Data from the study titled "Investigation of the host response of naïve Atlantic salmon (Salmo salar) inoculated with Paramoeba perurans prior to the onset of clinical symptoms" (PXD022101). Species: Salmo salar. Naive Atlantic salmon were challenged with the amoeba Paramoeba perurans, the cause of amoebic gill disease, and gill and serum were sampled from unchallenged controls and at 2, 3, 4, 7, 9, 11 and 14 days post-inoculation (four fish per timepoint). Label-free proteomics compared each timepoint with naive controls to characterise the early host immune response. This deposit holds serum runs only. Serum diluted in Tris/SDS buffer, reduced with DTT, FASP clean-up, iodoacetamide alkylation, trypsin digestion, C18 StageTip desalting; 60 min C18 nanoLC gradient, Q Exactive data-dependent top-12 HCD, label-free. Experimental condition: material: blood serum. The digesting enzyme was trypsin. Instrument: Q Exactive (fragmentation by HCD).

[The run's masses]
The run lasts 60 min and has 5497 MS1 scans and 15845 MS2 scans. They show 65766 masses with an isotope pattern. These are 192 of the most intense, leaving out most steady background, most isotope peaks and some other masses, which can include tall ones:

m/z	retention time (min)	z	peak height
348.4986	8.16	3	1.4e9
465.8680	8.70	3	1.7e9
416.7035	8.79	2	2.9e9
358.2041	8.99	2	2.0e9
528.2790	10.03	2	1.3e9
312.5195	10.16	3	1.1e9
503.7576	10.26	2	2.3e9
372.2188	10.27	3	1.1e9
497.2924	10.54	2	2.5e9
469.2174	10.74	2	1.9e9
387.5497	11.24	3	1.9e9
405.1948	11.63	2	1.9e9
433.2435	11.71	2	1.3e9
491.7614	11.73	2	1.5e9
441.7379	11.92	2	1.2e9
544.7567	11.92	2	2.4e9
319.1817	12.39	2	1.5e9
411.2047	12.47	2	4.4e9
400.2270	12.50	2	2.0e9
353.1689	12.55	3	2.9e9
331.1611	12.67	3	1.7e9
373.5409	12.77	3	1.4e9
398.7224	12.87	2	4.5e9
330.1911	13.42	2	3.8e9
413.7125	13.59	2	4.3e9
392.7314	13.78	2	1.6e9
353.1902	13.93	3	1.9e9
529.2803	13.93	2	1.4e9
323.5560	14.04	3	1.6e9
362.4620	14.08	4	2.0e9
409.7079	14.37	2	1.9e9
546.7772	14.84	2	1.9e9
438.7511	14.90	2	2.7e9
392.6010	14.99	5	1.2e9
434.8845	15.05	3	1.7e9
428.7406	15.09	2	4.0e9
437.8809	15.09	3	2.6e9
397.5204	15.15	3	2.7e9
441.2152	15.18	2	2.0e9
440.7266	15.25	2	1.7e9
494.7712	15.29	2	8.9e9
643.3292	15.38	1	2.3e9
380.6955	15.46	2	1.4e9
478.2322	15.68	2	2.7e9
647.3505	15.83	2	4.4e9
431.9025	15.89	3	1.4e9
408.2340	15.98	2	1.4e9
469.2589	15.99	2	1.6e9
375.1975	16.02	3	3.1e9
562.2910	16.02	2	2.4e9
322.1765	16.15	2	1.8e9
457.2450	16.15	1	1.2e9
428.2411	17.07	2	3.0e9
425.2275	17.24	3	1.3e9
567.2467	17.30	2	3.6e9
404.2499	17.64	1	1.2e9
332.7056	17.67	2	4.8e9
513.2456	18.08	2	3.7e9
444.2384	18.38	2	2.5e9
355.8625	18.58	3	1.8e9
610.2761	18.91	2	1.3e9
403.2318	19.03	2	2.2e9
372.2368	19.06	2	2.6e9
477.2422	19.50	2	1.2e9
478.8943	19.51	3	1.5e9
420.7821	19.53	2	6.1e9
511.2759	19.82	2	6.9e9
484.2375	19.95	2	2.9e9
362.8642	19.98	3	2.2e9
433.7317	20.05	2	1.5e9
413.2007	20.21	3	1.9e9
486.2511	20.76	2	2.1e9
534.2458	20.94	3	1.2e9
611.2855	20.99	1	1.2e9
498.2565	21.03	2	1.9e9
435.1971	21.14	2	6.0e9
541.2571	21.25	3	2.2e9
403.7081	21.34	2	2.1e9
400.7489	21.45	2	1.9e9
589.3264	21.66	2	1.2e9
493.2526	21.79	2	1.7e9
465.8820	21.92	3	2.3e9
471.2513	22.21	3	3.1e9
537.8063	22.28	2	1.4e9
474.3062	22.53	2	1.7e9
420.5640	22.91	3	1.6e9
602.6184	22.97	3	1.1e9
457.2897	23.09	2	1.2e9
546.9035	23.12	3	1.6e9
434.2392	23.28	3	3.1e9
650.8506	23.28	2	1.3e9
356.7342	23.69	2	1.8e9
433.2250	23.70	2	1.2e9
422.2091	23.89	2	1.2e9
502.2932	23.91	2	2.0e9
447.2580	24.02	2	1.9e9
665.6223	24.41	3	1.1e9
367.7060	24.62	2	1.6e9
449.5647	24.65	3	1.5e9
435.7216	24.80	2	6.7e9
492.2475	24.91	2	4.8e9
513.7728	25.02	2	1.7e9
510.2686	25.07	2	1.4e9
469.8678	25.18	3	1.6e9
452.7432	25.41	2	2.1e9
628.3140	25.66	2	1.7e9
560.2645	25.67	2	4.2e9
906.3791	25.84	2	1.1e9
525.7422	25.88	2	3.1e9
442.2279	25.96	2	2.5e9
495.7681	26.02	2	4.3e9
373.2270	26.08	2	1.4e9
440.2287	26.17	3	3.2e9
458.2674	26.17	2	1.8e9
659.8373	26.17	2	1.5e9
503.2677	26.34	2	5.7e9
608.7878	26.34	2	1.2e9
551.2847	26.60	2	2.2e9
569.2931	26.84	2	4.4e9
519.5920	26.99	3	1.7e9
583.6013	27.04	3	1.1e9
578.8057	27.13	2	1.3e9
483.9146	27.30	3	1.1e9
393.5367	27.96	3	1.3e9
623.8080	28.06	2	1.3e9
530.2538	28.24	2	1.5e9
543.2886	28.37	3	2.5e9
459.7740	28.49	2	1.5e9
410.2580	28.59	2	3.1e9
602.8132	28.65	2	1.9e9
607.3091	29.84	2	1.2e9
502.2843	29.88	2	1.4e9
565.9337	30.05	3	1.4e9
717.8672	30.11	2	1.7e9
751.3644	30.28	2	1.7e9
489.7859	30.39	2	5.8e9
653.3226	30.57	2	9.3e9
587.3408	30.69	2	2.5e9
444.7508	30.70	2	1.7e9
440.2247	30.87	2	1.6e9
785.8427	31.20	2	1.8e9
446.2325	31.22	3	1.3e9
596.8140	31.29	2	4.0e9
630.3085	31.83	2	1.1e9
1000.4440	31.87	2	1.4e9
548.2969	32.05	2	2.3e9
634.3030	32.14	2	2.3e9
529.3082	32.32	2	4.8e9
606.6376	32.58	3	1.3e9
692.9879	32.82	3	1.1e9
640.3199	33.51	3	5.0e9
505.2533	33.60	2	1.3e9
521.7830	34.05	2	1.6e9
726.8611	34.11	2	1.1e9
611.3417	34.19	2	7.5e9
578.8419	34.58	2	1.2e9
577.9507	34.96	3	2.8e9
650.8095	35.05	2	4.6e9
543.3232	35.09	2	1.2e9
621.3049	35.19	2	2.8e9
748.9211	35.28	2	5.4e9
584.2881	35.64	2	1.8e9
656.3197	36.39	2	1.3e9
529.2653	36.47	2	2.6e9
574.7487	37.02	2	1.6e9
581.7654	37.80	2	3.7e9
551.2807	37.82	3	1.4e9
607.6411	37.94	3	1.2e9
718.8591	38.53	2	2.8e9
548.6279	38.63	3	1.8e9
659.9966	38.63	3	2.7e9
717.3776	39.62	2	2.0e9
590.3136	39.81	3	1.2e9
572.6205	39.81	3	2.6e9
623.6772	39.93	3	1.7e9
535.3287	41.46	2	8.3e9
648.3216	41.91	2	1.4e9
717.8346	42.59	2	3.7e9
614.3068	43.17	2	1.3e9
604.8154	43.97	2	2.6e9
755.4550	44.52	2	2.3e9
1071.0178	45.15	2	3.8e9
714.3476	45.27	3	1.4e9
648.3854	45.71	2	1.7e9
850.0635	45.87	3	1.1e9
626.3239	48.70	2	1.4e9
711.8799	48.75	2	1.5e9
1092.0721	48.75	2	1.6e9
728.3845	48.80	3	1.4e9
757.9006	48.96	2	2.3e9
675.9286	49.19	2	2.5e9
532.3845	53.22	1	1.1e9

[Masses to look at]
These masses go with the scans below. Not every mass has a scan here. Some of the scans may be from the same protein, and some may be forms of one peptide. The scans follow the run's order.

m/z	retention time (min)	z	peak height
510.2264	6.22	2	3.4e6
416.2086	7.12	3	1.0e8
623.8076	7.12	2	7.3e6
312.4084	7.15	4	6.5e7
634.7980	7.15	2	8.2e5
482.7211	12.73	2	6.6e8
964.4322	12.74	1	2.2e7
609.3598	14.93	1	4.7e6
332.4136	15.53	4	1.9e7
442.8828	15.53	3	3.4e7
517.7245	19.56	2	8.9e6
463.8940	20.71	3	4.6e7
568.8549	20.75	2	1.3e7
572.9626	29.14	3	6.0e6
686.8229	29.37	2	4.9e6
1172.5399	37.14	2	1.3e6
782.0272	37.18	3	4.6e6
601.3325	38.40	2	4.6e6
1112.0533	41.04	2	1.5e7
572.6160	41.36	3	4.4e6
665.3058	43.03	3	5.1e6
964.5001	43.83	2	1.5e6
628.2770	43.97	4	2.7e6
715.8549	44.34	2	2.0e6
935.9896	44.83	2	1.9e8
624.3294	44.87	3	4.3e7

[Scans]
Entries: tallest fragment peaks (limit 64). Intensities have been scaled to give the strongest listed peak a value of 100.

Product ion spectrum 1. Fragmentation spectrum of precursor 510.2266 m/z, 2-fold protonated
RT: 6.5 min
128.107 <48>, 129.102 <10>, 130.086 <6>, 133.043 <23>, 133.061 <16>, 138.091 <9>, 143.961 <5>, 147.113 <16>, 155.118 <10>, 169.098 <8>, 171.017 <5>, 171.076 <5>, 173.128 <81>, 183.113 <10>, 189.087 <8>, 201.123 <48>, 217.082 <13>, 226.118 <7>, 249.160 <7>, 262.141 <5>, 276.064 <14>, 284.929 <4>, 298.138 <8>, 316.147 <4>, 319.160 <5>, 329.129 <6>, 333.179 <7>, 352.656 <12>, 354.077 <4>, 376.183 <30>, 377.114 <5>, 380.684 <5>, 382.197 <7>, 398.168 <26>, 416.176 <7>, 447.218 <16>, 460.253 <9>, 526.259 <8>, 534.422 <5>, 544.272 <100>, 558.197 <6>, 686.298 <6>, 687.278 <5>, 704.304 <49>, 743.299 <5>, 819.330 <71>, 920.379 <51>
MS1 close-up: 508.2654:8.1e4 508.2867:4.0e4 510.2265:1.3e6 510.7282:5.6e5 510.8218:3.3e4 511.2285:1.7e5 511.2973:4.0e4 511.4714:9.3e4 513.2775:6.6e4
Marked peaks: {"y1 +K": 147.113, "y2 +D": 262.141, "y3 +G": 319.160, "y4 +G": 376.183, "y5 +A": 447.218, "y6 +P": 544.272, "y7 +C(cam)": 704.304, "y7++": 352.656, "y8 +D": 819.330, "y9 +T": 920.379, "b2 +VT": 201.123, "b3 +D": 316.147, "y1-H2O": 129.102, "y1-NH3": 130.086, "y6-H2O": 526.259, "y7-H2O": 686.298, "y7-NH3": 687.278, "b2-H2O": 183.113, "b3-H2O": 298.138, "a2": 173.128, "internal PA": 169.098, "internal TD-CO": 189.087, "internal TD": 217.082, "internal PAG": 226.118, "internal DC(cam)": 276.064, "internal C(cam)PA": 329.129, "internal TDC(cam)": 377.114, "internal PAGGD": 398.168, "C(cam) immonium": 133.043}
Peptide call: VTDC(cam)PAGGDK
Chance of being right: 99%
Other contenders: none in contention
From: Kininogen (LOC106584303, A0A1S3PBB7)

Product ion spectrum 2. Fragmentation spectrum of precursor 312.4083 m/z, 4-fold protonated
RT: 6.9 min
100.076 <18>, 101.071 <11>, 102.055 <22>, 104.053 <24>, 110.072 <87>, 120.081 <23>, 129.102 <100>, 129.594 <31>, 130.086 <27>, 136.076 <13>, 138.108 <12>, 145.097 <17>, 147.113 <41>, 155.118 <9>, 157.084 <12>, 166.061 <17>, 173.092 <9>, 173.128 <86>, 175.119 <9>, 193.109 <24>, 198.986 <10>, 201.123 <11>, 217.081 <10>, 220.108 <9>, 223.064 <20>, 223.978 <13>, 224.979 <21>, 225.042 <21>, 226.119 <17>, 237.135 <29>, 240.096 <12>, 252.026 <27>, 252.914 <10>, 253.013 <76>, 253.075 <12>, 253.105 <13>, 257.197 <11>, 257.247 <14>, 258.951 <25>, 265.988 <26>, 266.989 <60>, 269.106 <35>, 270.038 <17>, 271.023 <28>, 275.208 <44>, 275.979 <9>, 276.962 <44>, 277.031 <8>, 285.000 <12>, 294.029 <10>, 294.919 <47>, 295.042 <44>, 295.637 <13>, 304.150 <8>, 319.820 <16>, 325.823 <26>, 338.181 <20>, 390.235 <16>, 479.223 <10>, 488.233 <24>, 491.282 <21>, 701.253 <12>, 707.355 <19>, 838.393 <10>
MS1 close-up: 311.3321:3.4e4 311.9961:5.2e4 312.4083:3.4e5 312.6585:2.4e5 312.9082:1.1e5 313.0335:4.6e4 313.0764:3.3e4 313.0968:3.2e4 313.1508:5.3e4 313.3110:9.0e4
Marked peaks: {"y1 +K": 147.113, "y2 +K": 275.208, "y2++": 138.108, "y3 +D": 390.235, "y4 +T": 491.282, "y6 +SE": 707.355, "y7 +M": 838.393, "y8++ +H": 488.233, "y8+++": 325.823, "b2 +AT": 173.092, "y1-H2O": 129.102, "y1-NH3": 130.086, "y2-H2O": 257.197, "y2-NH3++": 129.594, "y8-H2O++": 479.223, "a2": 145.097, "internal TVH": 338.181, "E immonium": 102.055, "M immonium": 104.053, "H immonium": 110.072}
Peptide call: ATVHMSETDKK
Chance of being right: 99%
Other contenders: none in contention
From: Kininogen (LOC106584303, A0A1S3PBB7)

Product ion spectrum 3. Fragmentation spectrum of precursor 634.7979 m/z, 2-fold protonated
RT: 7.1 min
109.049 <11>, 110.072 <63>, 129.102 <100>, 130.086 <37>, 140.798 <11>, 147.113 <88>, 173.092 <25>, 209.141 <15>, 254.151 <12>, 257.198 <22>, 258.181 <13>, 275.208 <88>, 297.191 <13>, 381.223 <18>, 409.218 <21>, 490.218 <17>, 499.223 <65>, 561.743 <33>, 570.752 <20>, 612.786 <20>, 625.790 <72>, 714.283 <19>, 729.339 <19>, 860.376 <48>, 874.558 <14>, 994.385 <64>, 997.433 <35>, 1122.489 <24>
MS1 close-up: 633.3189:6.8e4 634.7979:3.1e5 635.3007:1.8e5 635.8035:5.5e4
Relative to scan 2, this peptide measures about 21.98 Da heavier. The peaks in common include scan 2's b2, y1 and y2. Shifted by that mass, divided by the ion's charge: scan 2's y6 to 729.339, y7 to 860.376, y8++ to 499.223.
Marked peaks: {"y1 +K": 147.113, "y2 +K": 275.208, "y6": 729.339, "y7 +M": 860.376, "y8 +H": 997.433, "y8++": 499.223, "b2 +AT": 173.092, "b4 +VH": 409.218, "b9": 994.385, "b10 +K": 1122.489, "b10++": 561.743, "y1-H2O": 129.102, "y1-NH3": 130.086, "y2-H2O": 257.198, "y2-NH3": 258.181, "y8-H2O++": 490.218, "b3-H2O": 254.151, "a4": 381.223, "precursor-H2O++": 625.790, "H immonium": 110.072}
Peptide call: ATVHMSETDKK plus a sodium ion in place of a proton (+21.982 Da), site not determined
Chance of being right: 90%
Other contenders: none in contention
From: Kininogen (LOC106584303, A0A1S3PBB7)

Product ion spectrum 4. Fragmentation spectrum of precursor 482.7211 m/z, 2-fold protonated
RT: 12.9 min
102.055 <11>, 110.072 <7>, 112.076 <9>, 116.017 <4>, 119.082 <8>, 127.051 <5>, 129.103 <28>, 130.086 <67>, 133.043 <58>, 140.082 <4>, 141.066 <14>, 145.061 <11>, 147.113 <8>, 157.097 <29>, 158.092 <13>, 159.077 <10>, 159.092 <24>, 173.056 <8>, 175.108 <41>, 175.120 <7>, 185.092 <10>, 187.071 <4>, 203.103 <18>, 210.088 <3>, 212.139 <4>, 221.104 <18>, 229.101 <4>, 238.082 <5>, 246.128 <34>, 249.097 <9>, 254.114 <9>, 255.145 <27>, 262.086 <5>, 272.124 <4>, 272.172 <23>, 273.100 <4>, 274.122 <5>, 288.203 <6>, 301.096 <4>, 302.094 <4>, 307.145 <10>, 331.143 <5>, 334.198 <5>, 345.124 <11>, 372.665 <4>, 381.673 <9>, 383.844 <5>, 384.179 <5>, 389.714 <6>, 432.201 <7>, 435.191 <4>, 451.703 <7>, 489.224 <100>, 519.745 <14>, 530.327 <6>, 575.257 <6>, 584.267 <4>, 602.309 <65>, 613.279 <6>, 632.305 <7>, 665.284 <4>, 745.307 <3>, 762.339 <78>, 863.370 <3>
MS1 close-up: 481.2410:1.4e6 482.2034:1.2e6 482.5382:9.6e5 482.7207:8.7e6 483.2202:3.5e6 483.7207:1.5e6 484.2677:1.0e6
Marked peaks: {"y1 +R": 175.120, "y2 +P": 272.172, "y3 +C(cam)": 432.201, "y4 +G": 489.224, "y5 +L": 602.309, "y6 +C(cam)": 762.339, "y6++": 381.673, "b2 +TT": 203.103, "y1-NH3": 158.092, "y2-NH3": 255.145, "y6-NH3": 745.307, "b2-H2O": 185.092, "b3-H2O": 345.124, "a2": 175.108, "internal C(cam)L-CO": 246.128, "internal TC(cam)": 262.086, "internal C(cam)L": 274.122, "internal C(cam)LG": 331.143, "C(cam) immonium": 133.043}
Peptide call: TTC(cam)LGC(cam)PR
Chance of being right: 99%
Other contenders: none in contention
From: Kininogen (LOC106584303, A0A1S3PBB7)

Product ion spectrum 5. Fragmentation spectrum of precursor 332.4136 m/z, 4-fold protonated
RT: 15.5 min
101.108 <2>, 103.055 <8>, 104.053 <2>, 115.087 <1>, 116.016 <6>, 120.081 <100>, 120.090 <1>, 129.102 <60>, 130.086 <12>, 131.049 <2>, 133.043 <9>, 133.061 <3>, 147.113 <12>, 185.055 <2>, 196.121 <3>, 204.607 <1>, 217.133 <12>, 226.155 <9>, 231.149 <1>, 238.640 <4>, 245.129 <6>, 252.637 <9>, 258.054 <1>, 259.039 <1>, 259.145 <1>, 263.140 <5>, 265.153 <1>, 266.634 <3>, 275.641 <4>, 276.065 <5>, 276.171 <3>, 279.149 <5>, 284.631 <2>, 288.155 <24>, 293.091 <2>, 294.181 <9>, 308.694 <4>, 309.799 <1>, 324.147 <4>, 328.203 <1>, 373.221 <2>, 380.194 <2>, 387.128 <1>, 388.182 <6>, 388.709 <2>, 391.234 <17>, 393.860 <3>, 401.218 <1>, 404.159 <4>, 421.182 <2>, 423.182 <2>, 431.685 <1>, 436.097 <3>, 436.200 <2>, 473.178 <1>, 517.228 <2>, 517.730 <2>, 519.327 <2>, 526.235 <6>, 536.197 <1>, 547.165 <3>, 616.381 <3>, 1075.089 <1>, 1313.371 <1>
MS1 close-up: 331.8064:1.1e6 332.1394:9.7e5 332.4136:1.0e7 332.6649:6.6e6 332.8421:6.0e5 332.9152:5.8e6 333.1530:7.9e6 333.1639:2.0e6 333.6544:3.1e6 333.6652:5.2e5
Marked peaks: {"y1 +K": 147.113, "y2 +F": 294.181, "y3 +P": 391.234, "y3++": 196.121, "y4 +K": 519.327, "y5 +P": 616.381, "y5++": 308.694, "y6++ +C(cam)": 388.709, "y8++ +C(cam)D": 526.235, "y9+++ +K": 393.860, "b2 +FK": 276.171, "b3 +C(cam)": 436.200, "b8++": 517.228, "y1-H2O": 129.102, "y1-NH3": 130.086, "y3-H2O": 373.221, "y6-NH3++": 380.194, "y8-NH3++": 517.730, "b2-NH3": 259.145, "internal PF-CO": 217.133, "internal PK": 226.155, "internal PF": 245.129, "internal C(cam)D": 276.065, "internal KC(cam)D": 404.159, "internal C(cam)DC(cam)": 436.097, "K immonium": 101.108, "F immonium": 120.081, "C(cam) immonium": 133.043}
Peptide call: FKC(cam)DC(cam)PKPFK
Chance of being right: 99%
Other contenders: none in contention
From: trypsin (habp2, A0A1S3N3C0)

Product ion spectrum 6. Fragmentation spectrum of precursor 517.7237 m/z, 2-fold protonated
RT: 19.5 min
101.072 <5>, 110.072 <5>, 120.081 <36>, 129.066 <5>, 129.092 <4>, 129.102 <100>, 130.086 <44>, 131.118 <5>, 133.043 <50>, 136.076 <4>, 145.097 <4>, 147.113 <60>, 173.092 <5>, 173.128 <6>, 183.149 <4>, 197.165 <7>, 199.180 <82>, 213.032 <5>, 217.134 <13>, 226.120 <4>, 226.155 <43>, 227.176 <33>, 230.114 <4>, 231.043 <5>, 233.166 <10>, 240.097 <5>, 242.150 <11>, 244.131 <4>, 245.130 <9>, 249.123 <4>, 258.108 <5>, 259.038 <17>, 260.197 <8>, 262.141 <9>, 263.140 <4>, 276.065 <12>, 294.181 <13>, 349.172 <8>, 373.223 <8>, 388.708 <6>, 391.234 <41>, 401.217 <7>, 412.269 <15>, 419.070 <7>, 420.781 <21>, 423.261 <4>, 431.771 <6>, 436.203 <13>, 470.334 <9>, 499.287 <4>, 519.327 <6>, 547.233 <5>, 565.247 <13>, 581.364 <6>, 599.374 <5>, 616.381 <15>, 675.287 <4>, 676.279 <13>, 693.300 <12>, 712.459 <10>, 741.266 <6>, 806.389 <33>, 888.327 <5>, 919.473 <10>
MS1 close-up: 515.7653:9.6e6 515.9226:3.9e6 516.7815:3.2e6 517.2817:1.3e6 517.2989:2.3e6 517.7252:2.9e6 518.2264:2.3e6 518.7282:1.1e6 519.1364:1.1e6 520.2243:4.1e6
Relative to scan 5, this peptide measures about 292.19 Da lighter. Shared peaks include scan 5's y1, y2, y3, y4, y5 and y6++.
Marked peaks: {"y1 +K": 147.113, "y2 +F": 294.181, "y3 +P": 391.234, "y4 +K": 519.327, "y5 +P": 616.381, "y6++ +C(cam)": 388.708, "b2 +C(pyrocam)D": 259.038, "b3 +C(cam)": 419.070, "b6 +PKP": 741.266, "b7 +F": 888.327, "y1-H2O": 129.102, "y1-NH3": 130.086, "y3-H2O": 373.223, "a2": 231.043, "F immonium": 120.081, "C(cam) immonium": 133.043}
Peptide call: C(pyrocam)DC(cam)PKPFK
Chance of being right: 75%
Other contenders: none in contention
From: trypsin (habp2, A0A1S3N3C0), if the peptide is right

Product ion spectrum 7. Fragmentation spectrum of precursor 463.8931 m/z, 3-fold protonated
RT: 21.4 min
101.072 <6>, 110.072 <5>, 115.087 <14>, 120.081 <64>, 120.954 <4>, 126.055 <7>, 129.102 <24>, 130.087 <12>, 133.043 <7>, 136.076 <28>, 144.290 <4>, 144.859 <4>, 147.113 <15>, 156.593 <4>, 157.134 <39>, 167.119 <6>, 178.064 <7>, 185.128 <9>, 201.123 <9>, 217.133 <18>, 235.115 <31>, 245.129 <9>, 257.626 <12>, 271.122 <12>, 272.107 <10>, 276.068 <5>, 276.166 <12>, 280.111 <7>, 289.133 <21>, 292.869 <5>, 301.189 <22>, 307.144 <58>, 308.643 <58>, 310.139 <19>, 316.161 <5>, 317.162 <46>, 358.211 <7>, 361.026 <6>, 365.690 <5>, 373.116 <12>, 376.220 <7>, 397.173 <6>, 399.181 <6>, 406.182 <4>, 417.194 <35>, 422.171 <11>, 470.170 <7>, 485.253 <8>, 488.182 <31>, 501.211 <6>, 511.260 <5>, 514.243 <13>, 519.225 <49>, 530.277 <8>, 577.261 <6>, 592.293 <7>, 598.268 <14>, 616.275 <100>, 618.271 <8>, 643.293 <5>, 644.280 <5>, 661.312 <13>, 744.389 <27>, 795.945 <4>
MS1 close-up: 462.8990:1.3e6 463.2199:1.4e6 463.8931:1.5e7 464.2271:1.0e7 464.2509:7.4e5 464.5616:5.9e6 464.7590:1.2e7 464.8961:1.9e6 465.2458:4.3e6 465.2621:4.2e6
Marked peaks: {"y1 +K": 147.113, "y2 +C(cam)": 307.144, "y3 +D": 422.171, "y4 +P": 519.225, "y5 +P": 616.275, "y5++": 308.643, "b2 +C(cam)K": 289.133, "b3 +Q": 417.194, "b4 +P": 514.243, "b4++": 257.626, "b5 +F": 661.312, "y1-H2O": 129.102, "y1-NH3": 130.087, "y4-H2O": 501.211, "y5-H2O": 598.268, "b2-H2O": 271.122, "b2-NH3": 272.107, "b3-H2O": 399.181, "b5-NH3": 644.280, "a1": 133.043, "internal PF-CO": 217.133, "internal PF": 245.129, "internal PPD": 310.139, "internal PFL": 358.211, "internal PDC(cam)": 373.116, "internal PPDC(cam)": 470.170, "Q immonium": 101.072, "F immonium": 120.081}
Peptide call: C(cam)KQPFLPPDC(cam)K
Chance of being right: 99%
Other contenders: none in contention
From: trypsin (habp2, A0A1S3N3C0)

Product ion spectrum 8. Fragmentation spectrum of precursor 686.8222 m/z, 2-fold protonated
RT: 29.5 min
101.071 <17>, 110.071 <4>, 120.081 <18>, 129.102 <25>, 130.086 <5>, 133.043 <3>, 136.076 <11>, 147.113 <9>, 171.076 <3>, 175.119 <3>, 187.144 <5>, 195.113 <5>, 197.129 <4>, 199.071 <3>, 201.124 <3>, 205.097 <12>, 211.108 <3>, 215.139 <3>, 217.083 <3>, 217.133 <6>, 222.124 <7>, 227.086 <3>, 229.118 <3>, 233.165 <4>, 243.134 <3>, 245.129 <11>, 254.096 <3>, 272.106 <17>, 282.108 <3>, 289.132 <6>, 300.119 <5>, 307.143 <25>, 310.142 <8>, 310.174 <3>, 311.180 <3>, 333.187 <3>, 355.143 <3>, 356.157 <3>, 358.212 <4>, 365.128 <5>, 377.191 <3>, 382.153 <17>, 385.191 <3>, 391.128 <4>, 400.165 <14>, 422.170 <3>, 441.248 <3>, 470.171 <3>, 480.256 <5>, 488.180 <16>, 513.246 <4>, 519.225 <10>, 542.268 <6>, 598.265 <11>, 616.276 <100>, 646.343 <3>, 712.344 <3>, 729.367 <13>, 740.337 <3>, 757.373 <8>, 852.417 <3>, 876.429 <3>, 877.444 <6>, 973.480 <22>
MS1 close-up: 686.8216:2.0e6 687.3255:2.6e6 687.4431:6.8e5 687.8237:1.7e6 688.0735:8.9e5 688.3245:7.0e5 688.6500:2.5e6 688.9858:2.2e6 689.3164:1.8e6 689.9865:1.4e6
Against scan 7, this peptide measures about 17.03 Da lighter. Recurring here: that scan's y1, y2, y3, y4 and y5. Moved by the same mass: scan 7's b2 to 272.106, b3 to 400.165.
Marked peaks: {"y1 +K": 147.113, "y2 +C(cam)": 307.143, "y3 +D": 422.170, "y4 +P": 519.225, "y5 +P": 616.276, "y6 +L": 729.367, "y7 +F": 876.429, "y8 +P": 973.480, "b2 +C(pyrocam)K": 272.106, "b3 +Q": 400.165, "b6 +PFL": 757.373, "y1-H2O": 129.102, "y1-NH3": 130.086, "y2-H2O": 289.132, "y5-H2O": 598.265, "y9-H2O++": 542.268, "b2-H2O": 254.096, "b3-H2O": 382.153, "b6-NH3": 740.337, "internal PP": 195.113, "internal PF-CO": 217.133, "internal PF": 245.129, "internal PPD": 310.142, "internal PFL": 358.212, "internal PPDC(cam)": 470.171, "Q immonium": 101.071, "F immonium": 120.081, "C(cam) immonium": 133.043}
Peptide call: C(pyrocam)KQPFLPPDC(cam)K
Chance of being right: 75%
Other contenders: none in contention
From: trypsin (habp2, A0A1S3N3C0), if the peptide is right

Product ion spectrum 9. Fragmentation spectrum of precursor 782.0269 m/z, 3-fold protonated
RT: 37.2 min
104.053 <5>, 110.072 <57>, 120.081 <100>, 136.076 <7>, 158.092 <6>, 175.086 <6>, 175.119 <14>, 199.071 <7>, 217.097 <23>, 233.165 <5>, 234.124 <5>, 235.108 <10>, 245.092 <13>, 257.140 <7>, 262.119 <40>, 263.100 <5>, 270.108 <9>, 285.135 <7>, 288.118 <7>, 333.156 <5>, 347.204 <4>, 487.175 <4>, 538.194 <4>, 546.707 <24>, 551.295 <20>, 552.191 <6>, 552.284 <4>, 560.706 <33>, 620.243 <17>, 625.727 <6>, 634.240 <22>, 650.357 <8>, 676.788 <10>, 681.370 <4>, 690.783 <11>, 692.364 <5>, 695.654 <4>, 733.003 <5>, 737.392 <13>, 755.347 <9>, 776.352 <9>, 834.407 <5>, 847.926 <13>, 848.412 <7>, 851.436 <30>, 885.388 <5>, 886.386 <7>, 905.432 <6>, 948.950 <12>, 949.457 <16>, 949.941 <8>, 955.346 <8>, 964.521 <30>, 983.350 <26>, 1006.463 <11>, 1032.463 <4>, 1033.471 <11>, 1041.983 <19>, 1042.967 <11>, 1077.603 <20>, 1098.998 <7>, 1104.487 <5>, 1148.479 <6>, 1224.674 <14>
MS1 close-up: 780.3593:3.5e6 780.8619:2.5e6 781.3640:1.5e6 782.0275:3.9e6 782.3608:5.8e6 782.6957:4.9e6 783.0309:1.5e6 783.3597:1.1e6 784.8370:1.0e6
Marked peaks: {"y1 +R": 175.119, "y3 +AT": 347.204, "y5 +GF": 551.295, "y6 +V": 650.357, "y7 +S": 737.392, "y8 +N": 851.436, "y9 +L": 964.521, "y10 +I": 1077.603, "y11 +F": 1224.674, "y12++ +H": 681.370, "y16++": 905.432, "y17++ +S": 948.950, "y18++ +D": 1006.463, "y19++ +A": 1041.983, "y20++ +N": 1098.998, "y20+++": 733.003, "b2 +FN": 262.119, "b3 +A": 333.156, "b9": 983.350, "b10++ +H": 560.706, "b11++ +F": 634.240, "b12++ +I": 690.783, "y1-NH3": 158.092, "y8-NH3": 834.407, "y19-NH3++": 1033.471, "b2-NH3": 245.092, "b10-NH3++": 552.191, "b11-NH3++": 625.727, "a2": 234.124, "a9": 955.346, "precursor-NH3+++": 776.352, "internal HF-CO": 257.140, "internal HF": 285.135, "H immonium": 110.072, "F immonium": 120.081, "y17++ isotope": 949.457}
Peptide call: FNADSDSSHHFILNSVGFATR with a sodium ion in place of a proton (+21.982 Da); the site is not settled
Chance of being right: 90%
Other contenders: none in contention
From: Kininogen (LOC106584303, A0A1S3PBB7)

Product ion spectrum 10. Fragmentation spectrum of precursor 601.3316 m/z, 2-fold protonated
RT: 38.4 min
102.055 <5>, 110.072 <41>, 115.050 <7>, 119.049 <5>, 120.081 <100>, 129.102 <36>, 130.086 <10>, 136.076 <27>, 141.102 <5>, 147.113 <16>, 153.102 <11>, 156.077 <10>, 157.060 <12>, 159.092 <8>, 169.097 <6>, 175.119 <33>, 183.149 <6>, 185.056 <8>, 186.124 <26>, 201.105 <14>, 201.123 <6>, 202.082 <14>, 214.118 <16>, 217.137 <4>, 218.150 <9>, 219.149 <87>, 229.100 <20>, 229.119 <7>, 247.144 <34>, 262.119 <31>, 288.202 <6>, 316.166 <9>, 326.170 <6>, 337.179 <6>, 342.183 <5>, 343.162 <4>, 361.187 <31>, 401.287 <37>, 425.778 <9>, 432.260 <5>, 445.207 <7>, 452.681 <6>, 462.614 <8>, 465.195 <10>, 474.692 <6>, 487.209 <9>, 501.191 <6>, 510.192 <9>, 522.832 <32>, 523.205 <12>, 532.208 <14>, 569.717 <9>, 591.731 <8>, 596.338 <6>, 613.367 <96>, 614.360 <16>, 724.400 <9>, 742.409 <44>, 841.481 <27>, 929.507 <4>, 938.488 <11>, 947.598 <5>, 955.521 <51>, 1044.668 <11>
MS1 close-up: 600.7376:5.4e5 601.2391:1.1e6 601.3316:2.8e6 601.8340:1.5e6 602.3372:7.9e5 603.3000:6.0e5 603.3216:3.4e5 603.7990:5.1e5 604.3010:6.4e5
Marked peaks: {"y1 +R": 175.119, "y2 +I": 288.202, "y3 +L": 401.287, "y5 +PD": 613.367, "y6 +E": 742.409, "y7 +V": 841.481, "y8 +N": 955.521, "b2 +VF": 247.144, "b3 +N": 361.187, "y5-NH3": 596.338, "y6-H2O": 724.400, "y8-NH3": 938.488, "a2": 219.149, "internal NV-CO": 186.124, "internal VE-CO": 201.123, "internal NV": 214.118, "internal VE": 229.119, "internal FN": 262.119, "internal VEP": 326.170, "internal NVE": 343.162, "E immonium": 102.055, "F immonium": 120.081}
Peptide call: VFNVEPDLIR
Chance of being right: 99%
Other contenders: none in contention
From: Cytosolic non-specific dipeptidase (LOC106605538, A0A1S3RX09)

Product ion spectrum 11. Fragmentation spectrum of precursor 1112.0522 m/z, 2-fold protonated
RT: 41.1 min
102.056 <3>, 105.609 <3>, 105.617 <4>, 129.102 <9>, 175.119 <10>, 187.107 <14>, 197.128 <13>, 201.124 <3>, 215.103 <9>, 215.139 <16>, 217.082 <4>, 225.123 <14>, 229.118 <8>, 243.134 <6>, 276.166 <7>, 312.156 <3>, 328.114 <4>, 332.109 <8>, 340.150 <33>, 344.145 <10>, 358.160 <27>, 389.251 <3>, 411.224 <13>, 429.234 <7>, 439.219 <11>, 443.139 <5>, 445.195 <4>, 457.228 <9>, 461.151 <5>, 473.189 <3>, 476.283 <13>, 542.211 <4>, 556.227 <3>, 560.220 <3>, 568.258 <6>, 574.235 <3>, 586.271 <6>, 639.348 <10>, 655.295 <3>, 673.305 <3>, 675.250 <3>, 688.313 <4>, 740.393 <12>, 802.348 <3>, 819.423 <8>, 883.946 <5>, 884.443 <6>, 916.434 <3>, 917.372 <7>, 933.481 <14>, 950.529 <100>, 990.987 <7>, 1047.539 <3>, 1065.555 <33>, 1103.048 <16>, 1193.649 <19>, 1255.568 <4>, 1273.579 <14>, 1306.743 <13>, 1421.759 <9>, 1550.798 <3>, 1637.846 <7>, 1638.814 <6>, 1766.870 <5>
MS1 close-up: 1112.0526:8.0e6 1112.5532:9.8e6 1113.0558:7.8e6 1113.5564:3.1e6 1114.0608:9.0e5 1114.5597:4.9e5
Marked peaks: {"y1 +R": 175.119, "y2 +T": 276.166, "y3 +I": 389.251, "y4 +S": 476.283, "y5 +Y": 639.348, "y6 +T": 740.393, "y8 +PL": 950.529, "y9 +D": 1065.555, "y10 +K": 1193.649, "y11 +L": 1306.743, "y12 +D": 1421.759, "y13 +E": 1550.798, "y14 +S": 1637.846, "y14++": 819.423, "y15 +E": 1766.870, "y15++": 883.946, "y16++ +V": 933.481, "y17++ +D": 990.987, "y18++ +I": 1047.539, "b2 +EI": 243.134, "b3 +D": 358.160, "b4 +V": 457.228, "b5 +E": 586.271, "b6 +S": 673.305, "b7 +E": 802.348, "b8 +D": 917.372, "b11 +LKD": 1273.579, "b2-H2O": 225.123, "b3-H2O": 340.150, "b4-H2O": 439.219, "b5-H2O": 568.258, "b6-H2O": 655.295, "b11-H2O": 1255.568, "a1": 102.056, "a2": 215.139, "a4": 429.234, "precursor-H2O++": 1103.048, "internal DV-CO": 187.107, "internal SI": 201.124, "internal DV": 215.103, "internal ES": 217.082, "internal ID": 229.118, "internal SED": 332.109, "internal DVE": 344.145, "internal VESE": 445.195, "internal ESED": 461.151, "y15++ isotope": 884.443}
Peptide call: EIDVESEDLKDPLTYSITR
Chance of being right: 99%
Other contenders: none in contention
From: Kininogen (LOC106584303, A0A1S3PBB7)

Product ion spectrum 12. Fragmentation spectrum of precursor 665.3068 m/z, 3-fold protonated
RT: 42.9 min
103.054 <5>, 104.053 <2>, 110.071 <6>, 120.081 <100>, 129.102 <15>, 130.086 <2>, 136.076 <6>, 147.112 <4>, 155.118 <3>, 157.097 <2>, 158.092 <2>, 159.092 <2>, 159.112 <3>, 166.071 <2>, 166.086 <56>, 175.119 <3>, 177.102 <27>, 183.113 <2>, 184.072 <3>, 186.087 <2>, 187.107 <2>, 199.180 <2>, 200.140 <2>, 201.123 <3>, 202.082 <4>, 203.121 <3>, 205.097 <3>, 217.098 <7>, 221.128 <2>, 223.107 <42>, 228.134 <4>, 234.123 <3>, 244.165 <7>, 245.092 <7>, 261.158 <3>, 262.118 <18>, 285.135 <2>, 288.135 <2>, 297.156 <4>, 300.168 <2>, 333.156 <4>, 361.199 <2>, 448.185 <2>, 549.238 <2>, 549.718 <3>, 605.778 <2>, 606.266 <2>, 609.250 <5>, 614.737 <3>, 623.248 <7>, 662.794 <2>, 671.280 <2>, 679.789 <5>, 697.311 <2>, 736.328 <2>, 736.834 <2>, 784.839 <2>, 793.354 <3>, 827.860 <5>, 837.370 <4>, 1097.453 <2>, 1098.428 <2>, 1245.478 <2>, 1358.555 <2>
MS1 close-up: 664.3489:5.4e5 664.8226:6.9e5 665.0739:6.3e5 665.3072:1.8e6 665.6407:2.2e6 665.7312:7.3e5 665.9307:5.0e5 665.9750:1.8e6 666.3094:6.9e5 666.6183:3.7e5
Marked peaks: {"y1 +F": 166.086, "y2 +G": 223.107, "b2 +FN": 262.118, "b3 +A": 333.156, "b4 +D": 448.185, "b10": 1098.428, "b10++": 549.718, "b11 +F": 1245.478, "b11++": 623.248, "b12++ +I": 679.789, "b13++ +L": 736.328, "b14++ +N": 793.354, "y2-H2O": 205.097, "b2-NH3": 245.092, "b11-NH3++": 614.737, "b12-NH3++": 671.280, "b14-NH3++": 784.839, "b15-H2O++": 827.860, "a2": 234.123, "internal VG-CO": 129.102, "internal VG": 157.097, "internal NA-CO": 158.092, "internal SV-CO": 159.112, "internal NS-H2O": 184.072, "internal NA": 186.087, "internal SV": 187.107, "internal LN-CO": 200.140, "internal NS": 202.082, "internal LN": 228.134, "internal FI": 261.158, "internal HF": 285.135, "H immonium": 110.071, "F immonium": 120.081, "b13++ isotope": 736.834}
Peptide call: FNADSDSSHHFILNSVGF
Chance of being right: 99%
Other contenders: none in contention
From: Kininogen (LOC106584303, A0A1S3PBB7)

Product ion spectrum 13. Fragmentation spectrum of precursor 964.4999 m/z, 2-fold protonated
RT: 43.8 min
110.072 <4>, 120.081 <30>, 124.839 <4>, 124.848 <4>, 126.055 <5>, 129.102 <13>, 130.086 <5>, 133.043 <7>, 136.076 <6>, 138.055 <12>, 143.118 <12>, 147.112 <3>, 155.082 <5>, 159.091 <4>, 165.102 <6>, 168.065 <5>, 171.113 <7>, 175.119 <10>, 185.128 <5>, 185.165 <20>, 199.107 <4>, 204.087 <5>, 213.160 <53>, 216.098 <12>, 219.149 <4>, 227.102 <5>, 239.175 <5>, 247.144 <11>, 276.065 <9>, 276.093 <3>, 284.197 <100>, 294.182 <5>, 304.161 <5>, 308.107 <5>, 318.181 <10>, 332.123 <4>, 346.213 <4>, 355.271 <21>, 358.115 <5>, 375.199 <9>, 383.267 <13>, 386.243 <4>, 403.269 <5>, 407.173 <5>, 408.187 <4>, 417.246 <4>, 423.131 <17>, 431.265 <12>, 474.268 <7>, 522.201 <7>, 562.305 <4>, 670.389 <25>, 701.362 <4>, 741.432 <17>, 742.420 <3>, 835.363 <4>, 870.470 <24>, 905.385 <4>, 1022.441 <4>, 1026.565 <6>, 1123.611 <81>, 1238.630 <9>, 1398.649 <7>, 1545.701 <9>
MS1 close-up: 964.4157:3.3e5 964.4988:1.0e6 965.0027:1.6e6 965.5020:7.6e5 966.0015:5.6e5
Marked peaks: {"y1 +R": 175.119, "y2 +E": 304.161, "y3 +A": 375.199, "y4 +V": 474.268, "y6 +PV": 670.389, "y7 +A": 741.432, "y9 +VE(cam)": 1026.565, "y10 +P": 1123.611, "y10++": 562.305, "y11 +D": 1238.630, "y12 +C(cam)": 1398.649, "b2 +VL": 213.160, "b3 +A": 284.197, "b4 +V": 383.267, "a2": 185.165, "a4": 355.271, "internal AV-CO": 143.118, "internal AV": 171.113, "internal LA": 185.128, "internal VF-CO": 219.149, "internal VF": 247.144, "internal C(cam)D": 276.065, "internal FC(cam)": 308.107, "internal AVF": 318.181, "internal VFC(cam)": 407.173, "internal FC(cam)D": 423.131, "internal LAVF": 431.265, "internal VFC(cam)D": 522.201, "F immonium": 120.081, "C(cam) immonium": 133.043}
Peptide call: VLAVFC(cam)DPVE(cam)APVVAER
Chance of being right: 25%
Other contenders: none in contention
From: Kininogen (LOC106584303, A0A1S3PBB7), if the peptide is right

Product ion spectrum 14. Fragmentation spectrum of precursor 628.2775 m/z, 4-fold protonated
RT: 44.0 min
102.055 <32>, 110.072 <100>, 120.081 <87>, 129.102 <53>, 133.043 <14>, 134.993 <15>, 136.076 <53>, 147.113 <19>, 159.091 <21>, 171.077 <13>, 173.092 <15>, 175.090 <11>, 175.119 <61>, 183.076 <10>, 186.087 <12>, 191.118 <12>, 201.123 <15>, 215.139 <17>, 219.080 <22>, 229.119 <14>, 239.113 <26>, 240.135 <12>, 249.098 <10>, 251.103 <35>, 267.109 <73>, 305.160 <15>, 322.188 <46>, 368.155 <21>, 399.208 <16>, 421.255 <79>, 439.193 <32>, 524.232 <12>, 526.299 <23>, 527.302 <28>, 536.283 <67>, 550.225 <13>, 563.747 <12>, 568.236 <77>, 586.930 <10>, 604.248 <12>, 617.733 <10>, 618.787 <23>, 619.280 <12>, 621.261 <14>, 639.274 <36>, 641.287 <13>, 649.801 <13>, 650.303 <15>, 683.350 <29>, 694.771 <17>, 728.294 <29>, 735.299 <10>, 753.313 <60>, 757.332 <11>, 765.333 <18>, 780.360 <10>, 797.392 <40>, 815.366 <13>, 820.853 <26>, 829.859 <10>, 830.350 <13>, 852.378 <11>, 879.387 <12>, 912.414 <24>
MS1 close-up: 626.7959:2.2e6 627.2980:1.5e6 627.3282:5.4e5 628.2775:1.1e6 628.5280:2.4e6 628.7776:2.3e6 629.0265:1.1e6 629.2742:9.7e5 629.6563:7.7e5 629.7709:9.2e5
Marked peaks: {"y1 +R": 175.119, "y2 +F": 322.188, "y3 +V": 421.255, "y4 +D": 536.283, "y5 +F": 683.350, "y6 +N": 797.392, "y7 +D": 912.414, "y14++": 829.859, "y15++ +V": 879.387, "b2 +HE": 267.109, "b3 +T": 368.155, "b4 +A": 439.193, "b5 +E": 568.236, "b6 +A": 639.274, "b7 +N": 753.313, "b8 +V": 852.378, "b11++ +E(na)C(cam)A": 617.733, "b13++ +PG": 694.771, "y2-NH3": 305.160, "y6-NH3": 780.360, "y14-H2O++": 820.853, "b2-H2O": 249.098, "b5-H2O": 550.225, "b6-H2O": 621.261, "b7-H2O": 735.299, "a2": 239.113, "internal TA": 173.092, "internal AN": 186.087, "internal LD-CO": 201.123, "internal LD": 229.119, "E immonium": 102.055, "H immonium": 110.072, "F immonium": 120.081, "C(cam) immonium": 133.043}
Peptide call: HETAEANVEC(cam)APGPLDNFDVFR with a sodium ion in place of a proton (+21.982 Da) (unlocalised)
Chance of being right: 90%
Other contenders: none in contention
From: Kininogen (LOC106584303, A0A1S3PBB7)

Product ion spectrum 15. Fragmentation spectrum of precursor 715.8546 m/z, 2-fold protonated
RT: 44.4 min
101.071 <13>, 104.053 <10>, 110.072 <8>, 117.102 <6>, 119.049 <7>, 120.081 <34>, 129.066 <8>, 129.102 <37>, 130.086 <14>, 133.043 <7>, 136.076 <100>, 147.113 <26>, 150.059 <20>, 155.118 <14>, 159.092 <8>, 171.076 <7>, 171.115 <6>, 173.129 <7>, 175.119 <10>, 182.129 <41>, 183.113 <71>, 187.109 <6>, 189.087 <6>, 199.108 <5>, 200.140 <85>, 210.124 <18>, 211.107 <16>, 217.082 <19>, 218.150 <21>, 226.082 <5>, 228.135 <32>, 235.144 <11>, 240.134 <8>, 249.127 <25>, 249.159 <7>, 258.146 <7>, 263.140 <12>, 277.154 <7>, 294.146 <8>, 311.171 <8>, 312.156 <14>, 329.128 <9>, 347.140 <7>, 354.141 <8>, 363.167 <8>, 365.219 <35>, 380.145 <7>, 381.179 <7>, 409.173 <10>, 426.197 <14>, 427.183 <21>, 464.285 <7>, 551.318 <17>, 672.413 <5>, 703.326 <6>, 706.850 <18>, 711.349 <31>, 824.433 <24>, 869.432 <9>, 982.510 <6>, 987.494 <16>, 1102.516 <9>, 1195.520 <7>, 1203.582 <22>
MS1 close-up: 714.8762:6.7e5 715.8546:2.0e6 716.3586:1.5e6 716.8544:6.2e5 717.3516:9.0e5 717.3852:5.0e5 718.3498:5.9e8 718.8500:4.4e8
Marked peaks: {"y1 +K": 147.113, "y2 +A": 218.150, "y3 +F": 365.219, "y4 +V": 464.285, "y5 +S": 551.318, "y6 +C(cam)": 711.349, "y7 +L": 824.433, "y8 +Y": 987.494, "y9 +D": 1102.516, "y10 +T": 1203.582, "b2 +QV": 228.135, "y1-H2O": 129.102, "y1-NH3": 130.086, "b2-H2O": 210.124, "b2-NH3": 211.107, "b3-H2O": 311.171, "b3-NH3": 312.156, "b4-H2O": 426.197, "b4-NH3": 427.183, "b6-NH3": 703.326, "a1": 101.071, "a2": 200.140, "precursor-H2O++": 706.850, "internal SV": 187.109, "internal TD-CO": 189.087, "internal TD": 217.082, "internal YL-CO": 249.159, "internal YL": 277.154, "internal C(cam)SV-H2O": 329.128, "internal C(cam)SV": 347.140, "internal TDY": 380.145, "F immonium": 120.081, "C(cam) immonium": 133.043, "Y immonium": 136.076}
Peptide call: QVTDYLC(cam)SVFAK
Chance of being right: 99%
Other contenders: none in contention
From: Cytosolic non-specific dipeptidase (LOC106605538, A0A1S3RX09)

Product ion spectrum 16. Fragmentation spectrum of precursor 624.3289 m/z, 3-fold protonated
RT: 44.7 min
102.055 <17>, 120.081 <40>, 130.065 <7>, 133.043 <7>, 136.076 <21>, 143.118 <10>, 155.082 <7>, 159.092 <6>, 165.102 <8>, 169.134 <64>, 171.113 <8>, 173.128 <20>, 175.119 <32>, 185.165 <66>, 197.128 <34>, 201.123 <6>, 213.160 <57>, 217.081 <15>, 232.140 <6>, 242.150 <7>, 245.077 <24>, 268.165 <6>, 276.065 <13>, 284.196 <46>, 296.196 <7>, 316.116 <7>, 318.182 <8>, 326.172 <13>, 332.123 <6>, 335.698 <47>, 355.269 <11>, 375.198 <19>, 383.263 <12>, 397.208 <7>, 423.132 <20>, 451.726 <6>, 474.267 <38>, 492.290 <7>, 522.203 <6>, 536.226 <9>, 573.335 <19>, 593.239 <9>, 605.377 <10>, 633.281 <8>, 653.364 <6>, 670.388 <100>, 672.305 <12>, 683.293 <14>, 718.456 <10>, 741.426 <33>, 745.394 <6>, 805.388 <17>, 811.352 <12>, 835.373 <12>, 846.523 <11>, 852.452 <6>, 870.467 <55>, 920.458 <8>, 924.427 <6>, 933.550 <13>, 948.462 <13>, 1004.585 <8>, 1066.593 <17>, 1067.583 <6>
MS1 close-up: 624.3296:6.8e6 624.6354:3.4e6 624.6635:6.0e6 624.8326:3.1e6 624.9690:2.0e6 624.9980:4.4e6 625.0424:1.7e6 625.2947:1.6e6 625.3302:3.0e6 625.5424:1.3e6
Marked peaks: {"y1 +R": 175.119, "y3 +AE": 375.198, "y4 +V": 474.267, "y5 +V": 573.335, "y6 +P": 670.388, "y6++": 335.698, "y7 +A": 741.426, "y8 +E": 870.467, "y10 +PV": 1066.593, "b2 +VL": 213.160, "b3 +A": 284.196, "b4 +V": 383.263, "b7 +FC(cam)D": 805.388, "y6-NH3": 653.364, "y8-H2O": 852.452, "a2": 185.165, "a4": 355.269, "internal AV-CO": 143.118, "internal PV-CO": 169.134, "internal AV": 171.113, "internal PV": 197.128, "internal APV": 268.165, "internal C(cam)D": 276.065, "internal PVV": 296.196, "internal AVF": 318.182, "internal PVE": 326.172, "internal PVEA": 397.208, "internal FC(cam)D": 423.132, "internal VFC(cam)D": 522.203, "E immonium": 102.055, "F immonium": 120.081, "C(cam) immonium": 133.043}
Peptide call: VLAVFC(cam)DPVEAPVVAER
Chance of being right: 99%
Other contenders: none in contention
From: Kininogen (LOC106584303, A0A1S3PBB7)
Further peaks fit a co-eluting peptide: RAWEEYLLQFNSC(cam)R (3+), giving y4 536.226, b5 672.305, y5 683.293, y6 811.352, b6 835.373, b7 948.462

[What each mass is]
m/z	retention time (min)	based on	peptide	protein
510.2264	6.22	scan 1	VTDC(cam)PAGGDK	LOC106584303
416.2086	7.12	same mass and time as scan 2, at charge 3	ATVHMSETDKK	LOC106584303
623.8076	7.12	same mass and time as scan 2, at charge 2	ATVHMSETDKK	LOC106584303
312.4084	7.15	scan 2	ATVHMSETDKK	LOC106584303
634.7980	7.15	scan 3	ATVHMSETDKK + a sodium ion in place of a proton (+21.982 Da) (site open)	LOC106584303
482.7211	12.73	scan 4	TTC(cam)LGC(cam)PR	LOC106584303
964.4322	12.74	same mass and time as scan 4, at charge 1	TTC(cam)LGC(cam)PR	LOC106584303
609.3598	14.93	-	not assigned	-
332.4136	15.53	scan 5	FKC(cam)DC(cam)PKPFK	habp2
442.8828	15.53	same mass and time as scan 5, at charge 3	FKC(cam)DC(cam)PKPFK	habp2
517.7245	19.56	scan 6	C(pyrocam)DC(cam)PKPFK (uncertain)	habp2, if the peptide is right
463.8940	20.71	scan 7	C(cam)KQPFLPPDC(cam)K	habp2
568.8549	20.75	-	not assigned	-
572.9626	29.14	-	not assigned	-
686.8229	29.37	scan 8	C(pyrocam)KQPFLPPDC(cam)K (uncertain)	habp2, if the peptide is right
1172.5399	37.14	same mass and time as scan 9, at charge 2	FNADSDSSHHFILNSVGFATR and a sodium ion in place of a proton (+21.982 Da), position not fixed by the fragments	LOC106584303
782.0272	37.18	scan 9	FNADSDSSHHFILNSVGFATR and a sodium ion in place of a proton (+21.982 Da), position not fixed by the fragments	LOC106584303
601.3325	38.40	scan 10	VFNVEPDLIR	Cytosolic non-specific dipeptidase (A0A1S3RX09)
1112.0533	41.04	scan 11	EIDVESEDLKDPLTYSITR	LOC106584303
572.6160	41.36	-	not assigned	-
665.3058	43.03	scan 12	FNADSDSSHHFILNSVGF	LOC106584303
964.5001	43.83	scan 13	VLAVFC(cam)DPVE(cam)APVVAER (only a guess)	LOC106584303, if the peptide is right
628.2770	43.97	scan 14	HETAEANVEC(cam)APGPLDNFDVFR + a sodium ion in place of a proton (+21.982 Da) (site open)	LOC106584303
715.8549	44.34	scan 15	QVTDYLC(cam)SVFAK	Cytosolic non-specific dipeptidase (A0A1S3RX09)
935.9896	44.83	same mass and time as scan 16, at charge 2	VLAVFC(cam)DPVEAPVVAER	LOC106584303
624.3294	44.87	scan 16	VLAVFC(cam)DPVEAPVVAER	LOC106584303

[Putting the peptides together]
- Scans 1, 2, 3, 4, 9, 11, 12, 14 and 16: 8 peptides of Kininogen (LOC106584303, A0A1S3PBB7). These scans cover residues 88-97, 117-192 and 245-266 of its 375 residues. Scan 13 may belong here too.
- Scans 5 and 7: 2 peptides of trypsin (habp2, A0A1S3N3C0). These scans cover residues 102-111 and 145-155 of its 623 residues. Scans 6 and 8 may belong here too.
- Scans 10 and 15: 2 peptides of Cytosolic non-specific dipeptidase (LOC106605538, A0A1S3RX09). These scans cover residues 378-389 and 426-435 of its 498 residues.